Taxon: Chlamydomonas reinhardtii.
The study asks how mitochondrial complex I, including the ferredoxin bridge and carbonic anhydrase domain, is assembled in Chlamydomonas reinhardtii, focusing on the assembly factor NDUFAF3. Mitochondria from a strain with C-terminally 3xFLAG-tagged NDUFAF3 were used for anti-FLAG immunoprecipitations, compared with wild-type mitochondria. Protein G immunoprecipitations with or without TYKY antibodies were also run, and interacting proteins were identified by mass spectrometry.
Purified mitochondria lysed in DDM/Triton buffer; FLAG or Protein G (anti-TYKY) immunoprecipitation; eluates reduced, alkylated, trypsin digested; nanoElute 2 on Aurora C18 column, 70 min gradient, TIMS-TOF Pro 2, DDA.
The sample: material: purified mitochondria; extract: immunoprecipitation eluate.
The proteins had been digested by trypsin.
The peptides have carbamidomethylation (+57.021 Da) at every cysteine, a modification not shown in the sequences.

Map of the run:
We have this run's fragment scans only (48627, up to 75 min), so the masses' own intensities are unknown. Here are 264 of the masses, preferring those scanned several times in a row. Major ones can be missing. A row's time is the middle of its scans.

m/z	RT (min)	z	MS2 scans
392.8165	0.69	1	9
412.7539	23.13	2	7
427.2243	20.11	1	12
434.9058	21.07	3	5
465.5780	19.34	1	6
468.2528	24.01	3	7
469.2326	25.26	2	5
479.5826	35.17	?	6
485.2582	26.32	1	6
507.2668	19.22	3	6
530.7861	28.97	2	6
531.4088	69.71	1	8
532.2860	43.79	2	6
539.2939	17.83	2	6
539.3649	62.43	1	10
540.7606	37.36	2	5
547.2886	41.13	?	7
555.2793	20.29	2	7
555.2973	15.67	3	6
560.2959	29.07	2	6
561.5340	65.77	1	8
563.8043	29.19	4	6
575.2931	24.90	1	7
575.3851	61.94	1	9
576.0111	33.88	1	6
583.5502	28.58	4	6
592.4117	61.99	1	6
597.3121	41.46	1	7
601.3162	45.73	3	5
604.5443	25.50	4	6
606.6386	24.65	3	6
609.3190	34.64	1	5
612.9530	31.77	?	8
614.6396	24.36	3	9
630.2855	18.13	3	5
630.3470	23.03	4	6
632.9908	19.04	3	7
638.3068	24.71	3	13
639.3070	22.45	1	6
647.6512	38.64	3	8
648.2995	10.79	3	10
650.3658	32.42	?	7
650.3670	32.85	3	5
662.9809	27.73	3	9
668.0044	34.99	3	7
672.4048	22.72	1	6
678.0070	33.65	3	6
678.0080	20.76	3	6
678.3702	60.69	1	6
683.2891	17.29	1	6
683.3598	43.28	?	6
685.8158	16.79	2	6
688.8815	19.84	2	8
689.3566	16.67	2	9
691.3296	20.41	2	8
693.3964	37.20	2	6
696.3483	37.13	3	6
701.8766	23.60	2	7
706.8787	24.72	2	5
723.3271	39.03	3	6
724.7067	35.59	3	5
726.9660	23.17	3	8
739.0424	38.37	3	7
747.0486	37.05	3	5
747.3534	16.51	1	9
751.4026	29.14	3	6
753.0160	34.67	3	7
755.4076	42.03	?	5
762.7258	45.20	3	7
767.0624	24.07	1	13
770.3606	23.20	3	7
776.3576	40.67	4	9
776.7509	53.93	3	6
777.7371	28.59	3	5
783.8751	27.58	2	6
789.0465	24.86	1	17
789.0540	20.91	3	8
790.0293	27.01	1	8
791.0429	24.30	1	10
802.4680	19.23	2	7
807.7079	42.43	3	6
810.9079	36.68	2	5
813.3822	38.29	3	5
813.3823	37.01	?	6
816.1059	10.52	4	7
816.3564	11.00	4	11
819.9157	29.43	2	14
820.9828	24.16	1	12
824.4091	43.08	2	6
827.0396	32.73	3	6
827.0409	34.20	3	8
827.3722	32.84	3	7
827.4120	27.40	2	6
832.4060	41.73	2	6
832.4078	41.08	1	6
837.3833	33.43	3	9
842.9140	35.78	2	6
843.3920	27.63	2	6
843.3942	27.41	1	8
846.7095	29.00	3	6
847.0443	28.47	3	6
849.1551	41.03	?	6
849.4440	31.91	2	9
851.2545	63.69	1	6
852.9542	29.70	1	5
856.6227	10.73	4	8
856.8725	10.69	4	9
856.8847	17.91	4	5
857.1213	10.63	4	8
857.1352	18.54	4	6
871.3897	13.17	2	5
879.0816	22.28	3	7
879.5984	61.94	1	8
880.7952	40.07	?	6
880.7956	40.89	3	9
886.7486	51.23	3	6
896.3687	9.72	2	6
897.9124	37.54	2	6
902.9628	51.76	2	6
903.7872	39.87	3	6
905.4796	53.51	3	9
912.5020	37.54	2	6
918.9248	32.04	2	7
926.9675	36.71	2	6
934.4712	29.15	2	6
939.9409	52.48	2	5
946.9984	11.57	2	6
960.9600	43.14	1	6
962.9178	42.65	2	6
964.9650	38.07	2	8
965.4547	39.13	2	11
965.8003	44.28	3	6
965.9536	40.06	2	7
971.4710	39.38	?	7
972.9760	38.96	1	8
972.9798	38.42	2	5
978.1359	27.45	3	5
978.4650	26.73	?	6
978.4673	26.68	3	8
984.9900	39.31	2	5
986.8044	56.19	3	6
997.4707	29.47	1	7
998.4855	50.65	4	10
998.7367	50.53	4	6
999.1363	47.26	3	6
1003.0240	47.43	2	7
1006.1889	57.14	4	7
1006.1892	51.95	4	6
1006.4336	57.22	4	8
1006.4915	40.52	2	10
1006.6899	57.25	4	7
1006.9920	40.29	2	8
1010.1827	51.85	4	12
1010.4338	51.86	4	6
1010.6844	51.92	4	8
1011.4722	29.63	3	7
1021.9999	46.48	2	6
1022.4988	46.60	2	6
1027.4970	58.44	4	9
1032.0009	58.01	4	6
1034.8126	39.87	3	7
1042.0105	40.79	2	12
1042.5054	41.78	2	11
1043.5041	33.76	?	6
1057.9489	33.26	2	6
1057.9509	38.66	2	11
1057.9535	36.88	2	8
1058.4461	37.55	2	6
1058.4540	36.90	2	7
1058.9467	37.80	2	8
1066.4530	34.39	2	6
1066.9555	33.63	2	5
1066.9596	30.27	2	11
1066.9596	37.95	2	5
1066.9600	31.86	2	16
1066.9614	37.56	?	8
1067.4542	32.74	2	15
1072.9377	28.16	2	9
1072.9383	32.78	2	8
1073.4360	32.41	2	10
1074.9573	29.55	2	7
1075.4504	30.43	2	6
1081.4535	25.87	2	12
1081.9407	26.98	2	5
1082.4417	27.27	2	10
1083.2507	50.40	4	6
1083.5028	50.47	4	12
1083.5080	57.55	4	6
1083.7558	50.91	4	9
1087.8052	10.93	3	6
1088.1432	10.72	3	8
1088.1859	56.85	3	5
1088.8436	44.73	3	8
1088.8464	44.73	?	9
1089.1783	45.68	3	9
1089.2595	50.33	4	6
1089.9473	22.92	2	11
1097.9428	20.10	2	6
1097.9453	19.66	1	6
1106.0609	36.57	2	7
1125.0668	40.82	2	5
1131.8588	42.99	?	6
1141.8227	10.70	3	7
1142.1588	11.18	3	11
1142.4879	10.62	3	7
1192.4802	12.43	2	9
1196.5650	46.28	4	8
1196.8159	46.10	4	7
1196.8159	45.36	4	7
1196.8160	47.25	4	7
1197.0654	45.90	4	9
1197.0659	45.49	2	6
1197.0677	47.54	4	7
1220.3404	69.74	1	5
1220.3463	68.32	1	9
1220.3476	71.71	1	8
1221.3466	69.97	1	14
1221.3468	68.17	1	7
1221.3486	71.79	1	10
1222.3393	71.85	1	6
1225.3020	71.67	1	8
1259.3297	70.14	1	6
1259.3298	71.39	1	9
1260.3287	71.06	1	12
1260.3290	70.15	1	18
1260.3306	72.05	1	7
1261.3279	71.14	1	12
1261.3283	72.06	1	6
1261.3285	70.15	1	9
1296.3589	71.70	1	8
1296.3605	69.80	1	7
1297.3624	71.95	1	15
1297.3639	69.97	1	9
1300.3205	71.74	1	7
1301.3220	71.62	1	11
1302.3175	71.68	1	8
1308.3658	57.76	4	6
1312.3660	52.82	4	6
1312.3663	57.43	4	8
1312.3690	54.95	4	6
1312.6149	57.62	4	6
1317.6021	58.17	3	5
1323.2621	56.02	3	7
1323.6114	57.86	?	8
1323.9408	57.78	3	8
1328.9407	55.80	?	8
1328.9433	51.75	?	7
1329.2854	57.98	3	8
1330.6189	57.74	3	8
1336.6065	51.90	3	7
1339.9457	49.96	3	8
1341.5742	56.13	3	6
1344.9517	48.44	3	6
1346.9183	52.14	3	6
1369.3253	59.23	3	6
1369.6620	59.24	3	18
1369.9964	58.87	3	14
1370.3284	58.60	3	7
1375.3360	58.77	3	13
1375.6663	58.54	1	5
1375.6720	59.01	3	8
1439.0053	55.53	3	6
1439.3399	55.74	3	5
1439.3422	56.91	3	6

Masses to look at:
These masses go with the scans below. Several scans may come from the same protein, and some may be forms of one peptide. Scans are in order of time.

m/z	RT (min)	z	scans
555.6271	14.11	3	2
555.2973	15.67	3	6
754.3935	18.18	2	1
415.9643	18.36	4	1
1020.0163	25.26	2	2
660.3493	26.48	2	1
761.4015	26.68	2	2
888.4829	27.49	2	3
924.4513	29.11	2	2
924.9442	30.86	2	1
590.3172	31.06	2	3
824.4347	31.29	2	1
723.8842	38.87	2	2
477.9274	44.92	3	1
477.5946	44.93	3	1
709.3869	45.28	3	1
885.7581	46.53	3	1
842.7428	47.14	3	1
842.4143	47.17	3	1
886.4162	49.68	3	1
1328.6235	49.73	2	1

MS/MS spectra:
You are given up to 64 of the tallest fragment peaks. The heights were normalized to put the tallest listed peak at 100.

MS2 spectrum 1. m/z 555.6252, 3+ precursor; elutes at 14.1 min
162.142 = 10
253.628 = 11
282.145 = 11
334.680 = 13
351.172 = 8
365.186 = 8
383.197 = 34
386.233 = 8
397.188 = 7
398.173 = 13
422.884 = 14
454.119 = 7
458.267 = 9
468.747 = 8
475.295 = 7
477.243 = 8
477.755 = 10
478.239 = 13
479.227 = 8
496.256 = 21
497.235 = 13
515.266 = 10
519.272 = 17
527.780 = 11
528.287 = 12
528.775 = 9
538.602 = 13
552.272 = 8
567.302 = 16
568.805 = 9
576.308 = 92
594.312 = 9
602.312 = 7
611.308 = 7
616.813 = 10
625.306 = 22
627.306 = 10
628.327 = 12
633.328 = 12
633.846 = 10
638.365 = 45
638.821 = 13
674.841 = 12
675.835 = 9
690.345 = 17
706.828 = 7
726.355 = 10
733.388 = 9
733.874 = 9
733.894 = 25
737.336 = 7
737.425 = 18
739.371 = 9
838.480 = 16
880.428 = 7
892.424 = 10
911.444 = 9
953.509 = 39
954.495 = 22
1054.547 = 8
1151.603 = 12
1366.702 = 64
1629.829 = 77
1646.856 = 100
Candidates:
1. QAVTNPTN[Deamidated]TVYATKR 0.99
Source protein: Uncharacterized protein (CHLRE_09g393200v5, A0A2K3DDD4)
Explained peaks: 576.308 -> y10^2; 1366.702 -> y12; 638.365 -> y5; 953.509 -> y8; 383.197 -> b4-NH3; 496.256 -> b5-H2O; 737.425 -> y6; 519.272 -> y9-NH3^2; 567.302 -> y10-H2O^2; 838.480 -> y7; 497.235 -> b5-NH3; 1151.603 -> y10; 633.328 -> y11^2; 674.841 -> y12-H2O^2; 282.145 -> b3-NH3; 527.780 -> y9^2; 458.267 -> y4-NH3; 733.388 -> y13^2; 1054.547 -> y9; 468.747 -> y8-NH3^2; 475.295 -> y4; 611.308 -> b6

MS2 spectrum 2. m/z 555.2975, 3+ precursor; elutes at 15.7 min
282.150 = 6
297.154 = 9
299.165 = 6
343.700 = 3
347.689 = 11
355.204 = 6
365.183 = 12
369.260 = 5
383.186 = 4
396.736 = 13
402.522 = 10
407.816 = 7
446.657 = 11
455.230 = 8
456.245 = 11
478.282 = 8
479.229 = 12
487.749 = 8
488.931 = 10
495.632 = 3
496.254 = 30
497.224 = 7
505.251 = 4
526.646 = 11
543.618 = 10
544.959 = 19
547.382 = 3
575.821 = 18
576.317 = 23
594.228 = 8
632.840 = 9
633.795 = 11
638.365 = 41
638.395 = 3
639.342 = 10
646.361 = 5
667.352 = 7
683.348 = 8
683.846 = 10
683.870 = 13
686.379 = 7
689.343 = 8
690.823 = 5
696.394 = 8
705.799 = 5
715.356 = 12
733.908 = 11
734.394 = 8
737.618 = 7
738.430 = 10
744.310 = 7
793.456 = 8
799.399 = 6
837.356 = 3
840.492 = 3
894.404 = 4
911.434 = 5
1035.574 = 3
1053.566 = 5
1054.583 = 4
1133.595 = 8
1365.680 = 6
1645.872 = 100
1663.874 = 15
Against scan 1, this peptide measures about 0.98 Da lighter. Shared peaks include that scan's y5. Moved by the same mass, divided by the ion's charge: scan 1's y9 to 1053.566, y10^2 to 575.821, y11^2 to 632.840.
Candidates:
1. QAVTNPTNTVYATKR 0.90
Source protein: Uncharacterized protein (CHLRE_09g393200v5, A0A2K3DDD4)
Explained peaks: 638.365 -> y5; 496.254 -> b5-H2O; 575.821 -> y10^2; 1663.874 -> p; 683.846 -> y12^2 M+1; 488.931 -> y13^3; 632.840 -> y11^2; 683.348 -> y12^2; 1133.595 -> y10-NH3; 282.150 -> b3-NH3; 1053.566 -> y9; 383.186 -> b4-NH3; 1035.574 -> y9-H2O

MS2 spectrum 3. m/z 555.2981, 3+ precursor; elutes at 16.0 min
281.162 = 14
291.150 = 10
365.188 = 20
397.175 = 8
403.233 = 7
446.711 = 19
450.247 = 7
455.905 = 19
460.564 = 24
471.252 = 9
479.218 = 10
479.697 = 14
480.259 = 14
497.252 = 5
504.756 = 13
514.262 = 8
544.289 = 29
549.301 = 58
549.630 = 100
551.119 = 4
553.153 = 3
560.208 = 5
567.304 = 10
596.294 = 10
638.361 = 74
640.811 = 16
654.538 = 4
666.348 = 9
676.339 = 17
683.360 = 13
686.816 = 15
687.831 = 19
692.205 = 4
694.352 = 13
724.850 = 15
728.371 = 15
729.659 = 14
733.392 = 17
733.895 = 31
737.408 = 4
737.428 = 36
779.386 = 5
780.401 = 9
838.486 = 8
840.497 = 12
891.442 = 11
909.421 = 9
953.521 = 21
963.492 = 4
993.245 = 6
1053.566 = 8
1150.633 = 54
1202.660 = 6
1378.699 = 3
Same precursor as scan 2 and at about the same time. Shared peaks include scan 2's y5, y9 and y12^2.
Candidates:
1. QAVTNPTNTVYATKR 0.90
Source protein: Uncharacterized protein (CHLRE_09g393200v5, A0A2K3DDD4)
Explained peaks: 549.630 -> p-NH3^3; 638.361 -> y5; 549.301 -> p-H2O^3; 1150.633 -> y10; 737.428 -> y6; 281.162 -> b3-H2O; 683.360 -> y12^2; 694.352 -> b7-H2O; 567.304 -> y10-NH3^2; 1053.566 -> y9; 514.262 -> b5; 838.486 -> y7

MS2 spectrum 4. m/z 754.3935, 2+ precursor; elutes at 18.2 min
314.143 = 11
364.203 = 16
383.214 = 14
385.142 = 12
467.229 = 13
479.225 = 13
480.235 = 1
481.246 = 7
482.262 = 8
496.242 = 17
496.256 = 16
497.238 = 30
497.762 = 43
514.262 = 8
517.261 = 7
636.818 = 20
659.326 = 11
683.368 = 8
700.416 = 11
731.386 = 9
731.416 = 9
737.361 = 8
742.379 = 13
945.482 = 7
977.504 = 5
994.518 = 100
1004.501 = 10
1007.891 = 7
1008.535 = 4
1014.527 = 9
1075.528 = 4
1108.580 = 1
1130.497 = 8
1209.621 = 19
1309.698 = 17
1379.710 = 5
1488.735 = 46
Compared with scan 3, the neutral mass is about 156.10 Da lighter. Shared peaks include scan 3's b5. Shifted by that mass: scan 3's y5 to 482.262 (y4 here), y10 to 994.518 (y9 here).
Candidates:
1. QAVTNPTNTVYATK 0.90
Source protein: Uncharacterized protein (CHLRE_09g393200v5, A0A2K3DDD4)
Explained peaks: 994.518 -> y9; 497.762 -> y9^2; 497.238 -> b5-NH3; 1209.621 -> y11; 496.256 -> b5-H2O; 482.262 -> y4; 514.262 -> b5; 977.504 -> y9-NH3; 1379.710 -> y13; 1108.580 -> y10

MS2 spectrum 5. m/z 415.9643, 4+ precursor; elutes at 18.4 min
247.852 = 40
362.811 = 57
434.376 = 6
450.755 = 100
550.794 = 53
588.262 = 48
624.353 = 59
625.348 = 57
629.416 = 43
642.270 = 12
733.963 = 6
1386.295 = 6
Candidates:
1. MKETAEAYLGHPVSK 0.60
Source protein: Uncharacterized protein (CHLRE_09g393200v5, A0A2K3DDD4), if the peptide is right
Explained peaks: 450.755 -> y8^2; 624.353 -> y6; 550.794 -> y10^2

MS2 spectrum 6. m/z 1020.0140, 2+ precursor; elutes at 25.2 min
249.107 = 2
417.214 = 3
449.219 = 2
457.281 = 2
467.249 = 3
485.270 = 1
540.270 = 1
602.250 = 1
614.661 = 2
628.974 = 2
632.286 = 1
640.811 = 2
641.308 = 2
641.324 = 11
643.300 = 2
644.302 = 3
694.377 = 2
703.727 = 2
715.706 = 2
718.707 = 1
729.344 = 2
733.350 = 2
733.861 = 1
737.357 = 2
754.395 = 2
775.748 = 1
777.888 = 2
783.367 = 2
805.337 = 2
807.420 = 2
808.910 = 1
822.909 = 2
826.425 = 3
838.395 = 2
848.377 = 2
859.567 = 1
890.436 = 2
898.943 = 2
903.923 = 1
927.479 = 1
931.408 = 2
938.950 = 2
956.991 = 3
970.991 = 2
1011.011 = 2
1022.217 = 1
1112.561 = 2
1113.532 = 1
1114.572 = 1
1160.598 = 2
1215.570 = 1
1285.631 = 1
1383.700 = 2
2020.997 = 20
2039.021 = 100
Candidates:
1. ELIEAKNEADTAIYTTEK 0.90
Source protein: Uncharacterized protein (CHLRE_09g393200v5, A0A2K3DDD4)
Explained peaks: 2039.021 -> p; 467.249 -> b4-H2O; 641.308 -> y5; 807.420 -> y7-H2O; 822.909 -> b15-H2O^2; 898.943 -> y16^2; 1011.011 -> p-H2O^2; 733.350 -> y13-H2O^2; 1112.561 -> y10; 890.436 -> y16-NH3^2; 777.888 -> y14^2; 737.357 -> y6-NH3; 754.395 -> y6; 485.270 -> b4; 1113.532 -> b10; 1285.631 -> b12; 733.861 -> y13-NH3^2; 927.479 -> b8

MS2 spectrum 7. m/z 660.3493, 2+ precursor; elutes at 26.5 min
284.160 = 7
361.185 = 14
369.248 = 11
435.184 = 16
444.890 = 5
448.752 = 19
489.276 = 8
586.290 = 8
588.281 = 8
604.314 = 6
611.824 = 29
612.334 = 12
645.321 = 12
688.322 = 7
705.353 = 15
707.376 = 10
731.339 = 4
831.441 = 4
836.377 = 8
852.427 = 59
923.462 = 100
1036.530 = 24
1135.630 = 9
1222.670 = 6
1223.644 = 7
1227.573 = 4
Candidates:
1. PSVIAFTDKGER 0.99
Source protein: Uncharacterized protein (CHLRE_09g393200v5, A0A2K3DDD4)
Explained peaks: 923.462 -> y8; 852.427 -> y7; 611.824 -> y11^2; 1036.530 -> y9; 705.353 -> y6; 361.185 -> y3; 1135.630 -> y10; 489.276 -> y4; 586.290 -> y5-H2O; 688.322 -> y6-NH3; 284.160 -> b3; 604.314 -> y5; 831.441 -> b8

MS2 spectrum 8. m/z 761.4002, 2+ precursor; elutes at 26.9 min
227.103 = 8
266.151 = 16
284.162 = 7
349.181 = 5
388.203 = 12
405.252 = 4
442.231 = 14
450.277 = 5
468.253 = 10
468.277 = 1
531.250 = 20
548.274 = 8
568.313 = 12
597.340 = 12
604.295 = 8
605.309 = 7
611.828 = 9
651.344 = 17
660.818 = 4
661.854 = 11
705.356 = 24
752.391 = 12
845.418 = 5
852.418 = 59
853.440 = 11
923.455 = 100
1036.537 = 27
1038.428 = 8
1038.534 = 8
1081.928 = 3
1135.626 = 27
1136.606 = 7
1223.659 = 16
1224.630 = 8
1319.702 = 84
Relative to scan 7, this peptide measures about 202.10 Da heavier. The peaks in common include that scan's y6, y7, y8, y9, y10 and y11^2.
Candidates:
1. TTPSVIAFTDKGER 0.99
Source protein: Uncharacterized protein (CHLRE_09g393200v5, A0A2K3DDD4)
Explained peaks: 923.455 -> y8; 1319.702 -> y12; 852.418 -> y7; 1135.626 -> y10; 1036.537 -> y9; 705.356 -> y6; 651.344 -> y12-H2O^2; 266.151 -> int PSV-H2O; 568.313 -> y10^2; 752.391 -> p-H2O^2; 468.253 -> b5-H2O; 611.828 -> y11^2; 604.295 -> y5; 284.162 -> int PSV

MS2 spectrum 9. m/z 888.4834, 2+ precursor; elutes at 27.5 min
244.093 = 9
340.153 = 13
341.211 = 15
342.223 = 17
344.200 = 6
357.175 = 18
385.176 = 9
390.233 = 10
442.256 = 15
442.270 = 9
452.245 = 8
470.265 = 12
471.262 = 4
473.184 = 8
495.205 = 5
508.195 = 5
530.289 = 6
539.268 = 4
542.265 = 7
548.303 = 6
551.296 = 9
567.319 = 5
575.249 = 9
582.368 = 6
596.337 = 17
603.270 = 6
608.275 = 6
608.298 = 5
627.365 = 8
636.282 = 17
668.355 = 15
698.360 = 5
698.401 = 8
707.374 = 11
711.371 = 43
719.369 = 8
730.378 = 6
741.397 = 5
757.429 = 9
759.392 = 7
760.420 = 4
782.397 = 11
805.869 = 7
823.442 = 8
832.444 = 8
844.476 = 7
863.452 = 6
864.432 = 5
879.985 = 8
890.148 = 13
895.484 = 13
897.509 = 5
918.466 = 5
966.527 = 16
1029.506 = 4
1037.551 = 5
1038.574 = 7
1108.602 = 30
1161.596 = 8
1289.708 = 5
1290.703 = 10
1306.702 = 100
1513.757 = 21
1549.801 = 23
Candidates:
1. IINEPTAAALAYGTDKK 0.99
Source protein: Uncharacterized protein (CHLRE_09g393200v5, A0A2K3DDD4)
Explained peaks: 1306.702 -> y13; 711.371 -> y6; 1108.602 -> y11; 1549.801 -> y15; 357.175 -> int INE; 966.527 -> y9; 668.355 -> b6; 895.484 -> y8; 470.265 -> b4; 782.397 -> y7; 390.233 -> y3; 244.093 -> int NE; 442.270 -> a4; 452.245 -> b4-H2O; 548.303 -> y5; 863.452 -> b9-H2O; 530.289 -> y5-H2O; 1037.551 -> y10; 864.432 -> b9-NH3; 567.319 -> b5

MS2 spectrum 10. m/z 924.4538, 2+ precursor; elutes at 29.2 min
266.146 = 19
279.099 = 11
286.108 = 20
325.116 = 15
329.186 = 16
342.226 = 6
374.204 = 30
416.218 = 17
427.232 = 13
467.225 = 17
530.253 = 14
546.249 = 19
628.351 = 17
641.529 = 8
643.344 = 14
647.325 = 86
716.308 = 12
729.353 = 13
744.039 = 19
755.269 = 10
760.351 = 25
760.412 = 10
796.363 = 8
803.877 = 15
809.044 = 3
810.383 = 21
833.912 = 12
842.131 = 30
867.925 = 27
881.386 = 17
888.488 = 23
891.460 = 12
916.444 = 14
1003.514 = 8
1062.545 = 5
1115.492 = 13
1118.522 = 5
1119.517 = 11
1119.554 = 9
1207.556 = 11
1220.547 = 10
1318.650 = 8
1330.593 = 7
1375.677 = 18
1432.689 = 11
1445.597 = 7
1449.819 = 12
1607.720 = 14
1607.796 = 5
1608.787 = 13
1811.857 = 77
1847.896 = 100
Candidates:
1. IQSSGGLSDDQINQMVR 0.99
Source protein: Uncharacterized protein (CHLRE_09g393200v5, A0A2K3DDD4)
Explained peaks: 1847.896 -> p; 647.325 -> y5; 760.351 -> y14^2; 888.488 -> y7; 1375.677 -> y12; 416.218 -> b4; 329.186 -> b3; 803.877 -> y15^2; 530.253 -> b6; 643.344 -> b7; 1432.689 -> y13; 760.412 -> y6; 1003.514 -> y8; 1318.650 -> y11; 1118.522 -> y9

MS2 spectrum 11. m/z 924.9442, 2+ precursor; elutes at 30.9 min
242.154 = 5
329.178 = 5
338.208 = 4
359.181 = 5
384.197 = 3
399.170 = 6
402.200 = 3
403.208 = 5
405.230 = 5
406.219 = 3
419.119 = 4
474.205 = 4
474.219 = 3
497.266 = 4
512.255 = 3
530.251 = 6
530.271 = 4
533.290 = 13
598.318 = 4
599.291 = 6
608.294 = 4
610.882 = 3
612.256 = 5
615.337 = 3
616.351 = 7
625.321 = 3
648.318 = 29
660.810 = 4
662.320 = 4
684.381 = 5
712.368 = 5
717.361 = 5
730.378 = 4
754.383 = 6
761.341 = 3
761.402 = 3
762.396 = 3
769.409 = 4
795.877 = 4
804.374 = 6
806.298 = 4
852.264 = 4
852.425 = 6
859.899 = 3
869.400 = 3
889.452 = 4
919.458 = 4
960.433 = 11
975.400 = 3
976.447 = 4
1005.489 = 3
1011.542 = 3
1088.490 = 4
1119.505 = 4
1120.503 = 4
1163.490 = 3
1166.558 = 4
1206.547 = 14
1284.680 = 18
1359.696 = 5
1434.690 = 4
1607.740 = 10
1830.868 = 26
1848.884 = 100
Relative to scan 10, this peptide measures about 0.98 Da heavier. Shifted by that mass, divided by the ion's charge: scan 10's y5 to 648.318, y6 to 761.402, y7 to 889.452, y9 to 1119.505, y15^2 to 804.374.
Candidates:
1. IQSSGGLSDDQIN[Deamidated]QMVR 0.98
Source protein: Uncharacterized protein (CHLRE_09g393200v5, A0A2K3DDD4)
Explained peaks: 1848.884 -> p; 648.318 -> y5; 1206.547 -> y10; 533.290 -> y4; 960.433 -> b10; 1607.740 -> y15; 804.374 -> y15^2; 242.154 -> b2; 405.230 -> y3; 712.368 -> b8-H2O; 730.378 -> b8; 1120.503 -> y9 M+1; 474.205 -> int N[Deamidated]QMV; 1088.490 -> b11; 1119.505 -> y9; 889.452 -> y7; 859.899 -> y16-NH3^2; 512.255 -> b6-H2O; 761.402 -> y6

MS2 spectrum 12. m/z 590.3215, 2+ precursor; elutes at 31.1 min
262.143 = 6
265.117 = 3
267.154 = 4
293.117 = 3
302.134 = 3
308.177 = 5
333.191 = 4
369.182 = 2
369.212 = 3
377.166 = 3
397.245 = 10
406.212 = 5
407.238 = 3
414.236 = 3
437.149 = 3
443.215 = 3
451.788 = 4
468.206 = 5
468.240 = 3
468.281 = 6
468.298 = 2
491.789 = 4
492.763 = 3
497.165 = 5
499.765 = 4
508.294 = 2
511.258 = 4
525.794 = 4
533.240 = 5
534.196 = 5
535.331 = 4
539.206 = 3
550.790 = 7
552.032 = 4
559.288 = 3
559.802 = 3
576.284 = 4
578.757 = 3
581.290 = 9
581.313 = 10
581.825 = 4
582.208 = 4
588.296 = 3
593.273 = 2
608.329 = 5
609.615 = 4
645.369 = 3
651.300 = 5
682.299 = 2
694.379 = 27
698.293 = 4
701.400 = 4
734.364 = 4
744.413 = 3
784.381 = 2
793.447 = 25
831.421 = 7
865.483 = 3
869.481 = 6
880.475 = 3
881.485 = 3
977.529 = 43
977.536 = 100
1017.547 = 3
Relative to scan 8, the neutral mass is about 342.16 Da lighter. Shifted by that mass: that scan's y5 to 262.143 (y2 here), y8 to 581.290 (y5 here), y9 to 694.379 (y6 here), y12 to 977.529 (y9 here).
Candidates:
1. TTPSVIAFTDK 0.99
Source protein: Uncharacterized protein (CHLRE_09g393200v5, A0A2K3DDD4)
Explained peaks: 977.529 -> y9; 694.379 -> y6; 793.447 -> y7; 397.245 -> int PSVI; 581.313 -> p-H2O^2; 581.290 -> y5; 262.143 -> y2; 468.281 -> int PSVIA; 468.240 -> b5-H2O; 880.475 -> y8; 369.182 -> b4-H2O

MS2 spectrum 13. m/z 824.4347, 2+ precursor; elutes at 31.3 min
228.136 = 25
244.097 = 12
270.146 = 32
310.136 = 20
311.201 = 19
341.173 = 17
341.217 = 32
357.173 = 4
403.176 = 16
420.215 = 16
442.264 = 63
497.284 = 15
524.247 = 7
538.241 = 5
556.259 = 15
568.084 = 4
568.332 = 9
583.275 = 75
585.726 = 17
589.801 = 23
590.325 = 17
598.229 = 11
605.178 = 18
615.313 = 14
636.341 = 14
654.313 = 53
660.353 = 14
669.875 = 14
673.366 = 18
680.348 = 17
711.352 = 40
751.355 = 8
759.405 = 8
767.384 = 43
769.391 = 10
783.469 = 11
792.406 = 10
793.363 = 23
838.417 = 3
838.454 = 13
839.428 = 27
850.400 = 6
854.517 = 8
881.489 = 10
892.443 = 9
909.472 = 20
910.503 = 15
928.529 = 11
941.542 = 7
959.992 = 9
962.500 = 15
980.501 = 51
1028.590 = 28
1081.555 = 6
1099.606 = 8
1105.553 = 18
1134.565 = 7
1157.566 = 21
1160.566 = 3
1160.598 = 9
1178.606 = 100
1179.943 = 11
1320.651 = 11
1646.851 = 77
Relative to scan 9, this peptide measures about 128.10 Da lighter. Shifted by that mass: that scan's y5 to 420.215 (y4 here), y6 to 583.275 (y5 here), y7 to 654.313 (y6 here), y8 to 767.384 (y7 here), y9 to 838.417 (y8 here).
Candidates:
1. IINEPTAAALAYGTDK 0.99
Source protein: Uncharacterized protein (CHLRE_09g393200v5, A0A2K3DDD4)
Explained peaks: 1178.606 -> y12; 583.275 -> y5; 654.313 -> y6; 980.501 -> y10; 767.384 -> y7; 711.352 -> y14^2; 270.146 -> int PTA; 341.217 -> b3; 228.136 -> int IN; 589.801 -> y12^2; 909.472 -> y9; 403.176 -> y4-NH3; 420.215 -> y4; 962.500 -> y10-H2O; 881.489 -> b9; 892.443 -> y9-NH3; 1160.598 -> y12-H2O; 1081.555 -> y11; 838.417 -> y8

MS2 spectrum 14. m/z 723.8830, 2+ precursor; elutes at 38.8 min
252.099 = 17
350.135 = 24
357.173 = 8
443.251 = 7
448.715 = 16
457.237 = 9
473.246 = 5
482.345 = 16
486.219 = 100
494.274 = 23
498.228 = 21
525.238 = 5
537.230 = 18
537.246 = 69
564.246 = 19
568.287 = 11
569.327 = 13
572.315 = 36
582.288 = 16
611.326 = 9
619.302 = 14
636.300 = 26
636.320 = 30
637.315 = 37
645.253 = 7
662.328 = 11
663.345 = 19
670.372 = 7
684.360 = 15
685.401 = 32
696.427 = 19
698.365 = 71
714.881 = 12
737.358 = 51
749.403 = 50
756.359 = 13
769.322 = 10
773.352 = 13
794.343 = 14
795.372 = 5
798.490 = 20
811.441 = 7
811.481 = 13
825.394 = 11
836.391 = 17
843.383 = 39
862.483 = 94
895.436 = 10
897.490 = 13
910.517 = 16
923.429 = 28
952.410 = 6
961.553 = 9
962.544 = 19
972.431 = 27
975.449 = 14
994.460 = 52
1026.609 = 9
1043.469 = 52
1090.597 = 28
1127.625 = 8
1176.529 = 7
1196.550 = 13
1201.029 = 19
Candidates:
1. DIQEVLLVGGM[Oxidation]TR 0.99
Source protein: Uncharacterized protein (CHLRE_09g393200v5, A0A2K3DDD4)
Explained peaks: 486.219 -> b4; 862.483 -> y8; 698.365 -> b6; 537.246 -> y5; 749.403 -> y7; 572.315 -> y6-CH4SO; 685.401 -> y7-CH4SO; 636.320 -> y6; 1090.597 -> y10; 798.490 -> y8-CH4SO; 910.517 -> b8; 714.881 -> p-H2O^2; 961.553 -> y9; 357.173 -> b3; 811.441 -> b7; 473.246 -> y5-CH4SO
Further peaks fit a co-eluting peptide: NLDHGVTGEAMAESFDAFEK, charge 3, m/z 723.33; its peaks: 737.358 -> b7; 756.359 -> y6; 923.429 -> b9; 972.431 -> y8; 994.460 -> b10; 1043.469 -> y9

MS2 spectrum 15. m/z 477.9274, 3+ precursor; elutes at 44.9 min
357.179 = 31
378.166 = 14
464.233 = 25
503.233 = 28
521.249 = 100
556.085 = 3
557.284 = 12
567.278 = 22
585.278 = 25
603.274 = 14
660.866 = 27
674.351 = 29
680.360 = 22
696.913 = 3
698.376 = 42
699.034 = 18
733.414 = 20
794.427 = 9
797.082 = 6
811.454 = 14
Candidates:
1. DIQEVLLVGGMTR as its M+1 isotope 0.99
Source protein: Uncharacterized protein (CHLRE_09g393200v5, A0A2K3DDD4)
Explained peaks: 521.249 -> y5; 698.376 -> b6; 357.179 -> b3; 503.233 -> y5-H2O; 464.233 -> y4; 585.278 -> b5; 567.278 -> b5-H2O; 680.360 -> b6-H2O; 733.414 -> y7; 811.454 -> b7; 794.427 -> b7-NH3

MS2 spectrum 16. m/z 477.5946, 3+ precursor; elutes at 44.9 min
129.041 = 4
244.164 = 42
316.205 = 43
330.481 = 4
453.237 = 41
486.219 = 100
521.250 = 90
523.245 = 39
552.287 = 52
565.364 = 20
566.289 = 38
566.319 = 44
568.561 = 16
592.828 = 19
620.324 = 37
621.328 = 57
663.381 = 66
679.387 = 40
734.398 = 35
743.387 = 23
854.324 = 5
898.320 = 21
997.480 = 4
Against scan 14, this peptide measures about 15.99 Da lighter. Shared peaks include scan 14's b4. Moved by the same mass: that scan's y5 to 521.250, y6 to 620.324.
Candidates:
1. DIQEVLLVGGMTR 0.90
Source protein: Uncharacterized protein (CHLRE_09g393200v5, A0A2K3DDD4)
Explained peaks: 486.219 -> b4; 521.250 -> y5; 620.324 -> y6; 592.828 -> y11-H2O^2

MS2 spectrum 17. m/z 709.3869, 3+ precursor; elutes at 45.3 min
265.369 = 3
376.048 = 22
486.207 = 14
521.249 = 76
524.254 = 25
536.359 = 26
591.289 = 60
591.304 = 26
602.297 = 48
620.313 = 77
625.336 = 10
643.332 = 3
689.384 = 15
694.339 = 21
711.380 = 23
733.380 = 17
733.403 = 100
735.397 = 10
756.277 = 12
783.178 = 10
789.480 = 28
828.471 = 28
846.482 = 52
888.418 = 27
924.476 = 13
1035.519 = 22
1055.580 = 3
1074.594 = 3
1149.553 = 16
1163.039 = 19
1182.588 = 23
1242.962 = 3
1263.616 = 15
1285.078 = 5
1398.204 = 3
Candidates:
1. DAGVQPKDIQEVLLVGGMTR 0.90
Source protein: Uncharacterized protein (CHLRE_09g393200v5, A0A2K3DDD4)
Explained peaks: 733.403 -> y7; 620.313 -> y6; 521.249 -> y5; 591.289 -> b11^2; 846.482 -> y8; 602.297 -> y6-H2O; 828.471 -> y15^2; 1035.519 -> b10-NH3; 1263.616 -> b12-NH3; 924.476 -> b9; 1074.594 -> y10

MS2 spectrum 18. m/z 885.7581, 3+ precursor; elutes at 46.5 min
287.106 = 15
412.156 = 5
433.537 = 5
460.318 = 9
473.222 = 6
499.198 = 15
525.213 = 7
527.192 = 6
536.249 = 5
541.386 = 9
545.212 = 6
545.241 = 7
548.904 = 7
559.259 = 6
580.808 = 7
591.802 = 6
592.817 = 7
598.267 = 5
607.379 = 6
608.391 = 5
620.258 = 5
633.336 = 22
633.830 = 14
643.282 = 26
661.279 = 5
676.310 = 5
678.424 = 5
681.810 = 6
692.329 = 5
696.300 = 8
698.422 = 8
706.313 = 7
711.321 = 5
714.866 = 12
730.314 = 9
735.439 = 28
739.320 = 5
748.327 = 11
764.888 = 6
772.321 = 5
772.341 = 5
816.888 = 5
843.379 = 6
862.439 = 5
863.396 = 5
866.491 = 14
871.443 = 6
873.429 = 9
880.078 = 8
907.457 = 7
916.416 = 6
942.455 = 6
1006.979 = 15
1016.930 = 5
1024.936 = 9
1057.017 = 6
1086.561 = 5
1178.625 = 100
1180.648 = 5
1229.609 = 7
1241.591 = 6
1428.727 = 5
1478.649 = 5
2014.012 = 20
Candidates:
1. NGDAWVEAAGQQYSPSQMGAFVLTK 0.99
Source protein: Uncharacterized protein (CHLRE_09g393200v5, A0A2K3DDD4)
Explained peaks: 1178.625 -> y11; 735.439 -> y7; 643.282 -> b6; 633.336 -> y12^2; 1006.979 -> y19^2; 866.491 -> y8; 714.866 -> y13^2; 460.318 -> y4; 880.078 -> p-NH3^3; 580.808 -> y11-H2O^2; 607.379 -> y5; 527.192 -> b5-NH3; 871.443 -> y16^2; 942.455 -> y18^2; 843.379 -> b8; 678.424 -> y6; 1428.727 -> y13; 862.439 -> y16-H2O^2; 772.321 -> b7

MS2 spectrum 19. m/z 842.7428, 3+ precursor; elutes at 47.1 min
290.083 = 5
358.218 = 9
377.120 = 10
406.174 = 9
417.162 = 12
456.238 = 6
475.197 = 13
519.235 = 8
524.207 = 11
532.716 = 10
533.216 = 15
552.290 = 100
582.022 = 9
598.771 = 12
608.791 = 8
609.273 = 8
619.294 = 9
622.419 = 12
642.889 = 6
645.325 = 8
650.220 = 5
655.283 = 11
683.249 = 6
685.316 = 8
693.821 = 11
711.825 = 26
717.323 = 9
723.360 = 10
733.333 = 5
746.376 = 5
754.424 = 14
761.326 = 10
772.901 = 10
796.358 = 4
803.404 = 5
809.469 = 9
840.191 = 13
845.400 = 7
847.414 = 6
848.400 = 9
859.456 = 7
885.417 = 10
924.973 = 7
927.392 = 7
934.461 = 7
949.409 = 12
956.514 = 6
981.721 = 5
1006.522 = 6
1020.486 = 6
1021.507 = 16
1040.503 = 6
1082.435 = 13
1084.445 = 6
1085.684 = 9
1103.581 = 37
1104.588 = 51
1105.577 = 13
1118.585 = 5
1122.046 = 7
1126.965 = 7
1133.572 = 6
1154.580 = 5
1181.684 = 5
Candidates:
1. CELSSTTSTDINLPFITADASGPK as its M+1 isotope 0.90
Source protein: Uncharacterized protein (CHLRE_09g393200v5, A0A2K3DDD4)
Explained peaks: 552.290 -> y11^2; 1104.588 -> y11 M+1; 1103.581 -> y11; 1082.435 -> b10; 949.409 -> b9-H2O; 761.326 -> b7-H2O; 358.218 -> int LPF; 645.325 -> y7; 859.456 -> y9; 1006.522 -> y10; 290.083 -> b2; 1118.585 -> y22^2; 746.376 -> y8

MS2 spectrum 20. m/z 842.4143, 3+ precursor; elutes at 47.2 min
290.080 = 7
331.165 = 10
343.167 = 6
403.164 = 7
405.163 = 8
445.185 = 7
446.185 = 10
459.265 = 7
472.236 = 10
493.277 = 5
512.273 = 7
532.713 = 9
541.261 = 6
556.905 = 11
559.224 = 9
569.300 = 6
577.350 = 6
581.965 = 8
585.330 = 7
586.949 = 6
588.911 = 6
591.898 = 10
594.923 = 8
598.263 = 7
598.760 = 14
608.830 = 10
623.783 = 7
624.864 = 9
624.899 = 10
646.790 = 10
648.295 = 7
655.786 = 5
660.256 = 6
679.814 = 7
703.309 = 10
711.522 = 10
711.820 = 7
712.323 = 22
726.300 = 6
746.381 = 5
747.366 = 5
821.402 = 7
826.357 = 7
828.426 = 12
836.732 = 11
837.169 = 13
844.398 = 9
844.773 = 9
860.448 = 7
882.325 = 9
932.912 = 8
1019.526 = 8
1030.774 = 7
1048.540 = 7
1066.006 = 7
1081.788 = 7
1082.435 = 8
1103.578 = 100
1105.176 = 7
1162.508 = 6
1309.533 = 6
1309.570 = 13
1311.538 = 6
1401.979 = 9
Candidates:
1. CELSSTTSTDINLPFITADASGPK 0.90
Source protein: Uncharacterized protein (CHLRE_09g393200v5, A0A2K3DDD4)
Explained peaks: 1103.578 -> y11; 1309.570 -> b12; 836.732 -> p-NH3^3; 608.830 -> y12^2; 559.224 -> b5-H2O; 1082.435 -> b10; 405.163 -> int TSTD; 290.080 -> b2; 403.164 -> b3; 459.265 -> y5; 660.256 -> b6-H2O; 746.381 -> y8

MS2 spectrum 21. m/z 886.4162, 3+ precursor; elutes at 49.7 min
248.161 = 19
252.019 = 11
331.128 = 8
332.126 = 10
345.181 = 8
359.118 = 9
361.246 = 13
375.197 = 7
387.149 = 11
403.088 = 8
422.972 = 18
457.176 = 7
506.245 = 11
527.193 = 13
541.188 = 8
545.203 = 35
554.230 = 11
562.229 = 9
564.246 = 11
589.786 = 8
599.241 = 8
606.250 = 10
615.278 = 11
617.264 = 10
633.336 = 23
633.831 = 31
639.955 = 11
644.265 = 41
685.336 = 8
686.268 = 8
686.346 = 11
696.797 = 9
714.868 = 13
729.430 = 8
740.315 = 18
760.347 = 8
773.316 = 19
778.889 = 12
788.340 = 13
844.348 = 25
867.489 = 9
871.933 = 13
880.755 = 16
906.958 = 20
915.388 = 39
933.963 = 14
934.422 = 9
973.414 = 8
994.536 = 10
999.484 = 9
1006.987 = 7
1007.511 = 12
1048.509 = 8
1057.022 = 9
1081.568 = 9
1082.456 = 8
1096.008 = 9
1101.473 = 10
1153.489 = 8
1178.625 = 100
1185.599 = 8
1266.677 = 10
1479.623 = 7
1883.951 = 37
Candidates:
1. N[Deamidated]GDAWVEAAGQQYSPSQMGAFVLTK as its M+1 isotope 0.90
Source protein: Uncharacterized protein (CHLRE_09g393200v5, A0A2K3DDD4)
Explained peaks: 1178.625 -> y11; 644.265 -> b6; 915.388 -> b9; 1883.951 -> y18; 545.203 -> b5; 844.348 -> b8; 633.336 -> y12^2; 906.958 -> y17^2; 773.316 -> b7; 248.161 -> y2; 933.963 -> y18-NH3^2; 527.193 -> b5-H2O; 361.246 -> y3; 714.868 -> y13^2; 778.889 -> y14^2; 994.536 -> y9; 359.118 -> b4; 1081.568 -> y10; 331.128 -> a4; 1082.456 -> b11-H2O; 1006.987 -> y19^2

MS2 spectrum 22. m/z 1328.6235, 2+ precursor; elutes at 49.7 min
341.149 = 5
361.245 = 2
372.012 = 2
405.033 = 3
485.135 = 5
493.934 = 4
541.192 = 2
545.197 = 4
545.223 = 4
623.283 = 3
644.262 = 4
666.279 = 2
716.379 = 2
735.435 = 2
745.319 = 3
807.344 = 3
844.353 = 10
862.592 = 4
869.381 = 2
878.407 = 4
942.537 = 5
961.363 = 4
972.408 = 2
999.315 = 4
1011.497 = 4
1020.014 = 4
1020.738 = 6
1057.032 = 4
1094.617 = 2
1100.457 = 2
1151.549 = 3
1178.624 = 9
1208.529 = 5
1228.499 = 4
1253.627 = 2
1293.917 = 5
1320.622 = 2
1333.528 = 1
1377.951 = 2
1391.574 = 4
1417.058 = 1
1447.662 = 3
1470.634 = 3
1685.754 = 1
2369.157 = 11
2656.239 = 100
Compared with scan 18, this peptide measures about 0.98 Da heavier. Recurring here: that scan's y7 and y11. Shifted by that mass: that scan's b6 to 644.262, b8 to 844.353.
Candidates:
1. N[Deamidated]GDAWVEAAGQQYSPSQMGAFVLTK 0.85
Source protein: Uncharacterized protein (CHLRE_09g393200v5, A0A2K3DDD4)
Explained peaks: 2656.239 -> p; 2369.157 -> y22; 844.353 -> b8; 1178.624 -> y11; 1228.499 -> b12; 1391.574 -> b13; 545.197 -> b5; 644.262 -> b6; 735.435 -> y7; 1100.457 -> b11; 361.245 -> y3; 972.408 -> b10

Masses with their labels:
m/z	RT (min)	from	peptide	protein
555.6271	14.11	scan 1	QAVTNPTN[Deamidated]TVYATKR	Uncharacterized protein (A0A2K3DDD4)
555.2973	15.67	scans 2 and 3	QAVTNPTNTVYATKR	Uncharacterized protein (A0A2K3DDD4)
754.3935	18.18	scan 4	QAVTNPTNTVYATK	Uncharacterized protein (A0A2K3DDD4)
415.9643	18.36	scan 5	MKETAEAYLGHPVSK (uncertain)	Uncharacterized protein (A0A2K3DDD4), if the peptide is right
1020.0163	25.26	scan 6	ELIEAKNEADTAIYTTEK	Uncharacterized protein (A0A2K3DDD4)
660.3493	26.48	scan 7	PSVIAFTDKGER	Uncharacterized protein (A0A2K3DDD4)
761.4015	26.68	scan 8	TTPSVIAFTDKGER	Uncharacterized protein (A0A2K3DDD4)
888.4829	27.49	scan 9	IINEPTAAALAYGTDKK	Uncharacterized protein (A0A2K3DDD4)
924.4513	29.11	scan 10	IQSSGGLSDDQINQMVR	Uncharacterized protein (A0A2K3DDD4)
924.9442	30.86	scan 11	IQSSGGLSDDQIN[Deamidated]QMVR	Uncharacterized protein (A0A2K3DDD4)
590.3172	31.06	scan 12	TTPSVIAFTDK	Uncharacterized protein (A0A2K3DDD4)
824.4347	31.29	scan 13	IINEPTAAALAYGTDK	Uncharacterized protein (A0A2K3DDD4)
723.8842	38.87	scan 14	DIQEVLLVGGM[Oxidation]TR	Uncharacterized protein (A0A2K3DDD4)
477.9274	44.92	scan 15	DIQEVLLVGGMTR as its M+1 isotope	Uncharacterized protein (A0A2K3DDD4)
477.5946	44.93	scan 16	DIQEVLLVGGMTR	Uncharacterized protein (A0A2K3DDD4)
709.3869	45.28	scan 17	DAGVQPKDIQEVLLVGGMTR	Uncharacterized protein (A0A2K3DDD4)
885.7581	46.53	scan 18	NGDAWVEAAGQQYSPSQMGAFVLTK	Uncharacterized protein (A0A2K3DDD4)
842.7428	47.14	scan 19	CELSSTTSTDINLPFITADASGPK as its M+1 isotope	Uncharacterized protein (A0A2K3DDD4)
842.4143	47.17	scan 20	CELSSTTSTDINLPFITADASGPK	Uncharacterized protein (A0A2K3DDD4)
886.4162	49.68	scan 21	N[Deamidated]GDAWVEAAGQQYSPSQMGAFVLTK as its M+1 isotope	Uncharacterized protein (A0A2K3DDD4)
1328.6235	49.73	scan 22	N[Deamidated]GDAWVEAAGQQYSPSQMGAFVLTK	Uncharacterized protein (A0A2K3DDD4)

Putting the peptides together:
- Scans 1, 2, 3, 4, 6, 7, 8, 9, 10, 11, 12, 13, 14, 15, 16, 17, 18, 19, 20, 21 and 22: 13 peptides of Uncharacterized protein (CHLRE_09g393200v5, A0A2K3DDD4). These scans cover residues 73-86, 95-109, 136-160, 206-222, 303-326, 358-377, 533-549 and 563-580 of its 663 residues. Scan 5 may belong here too.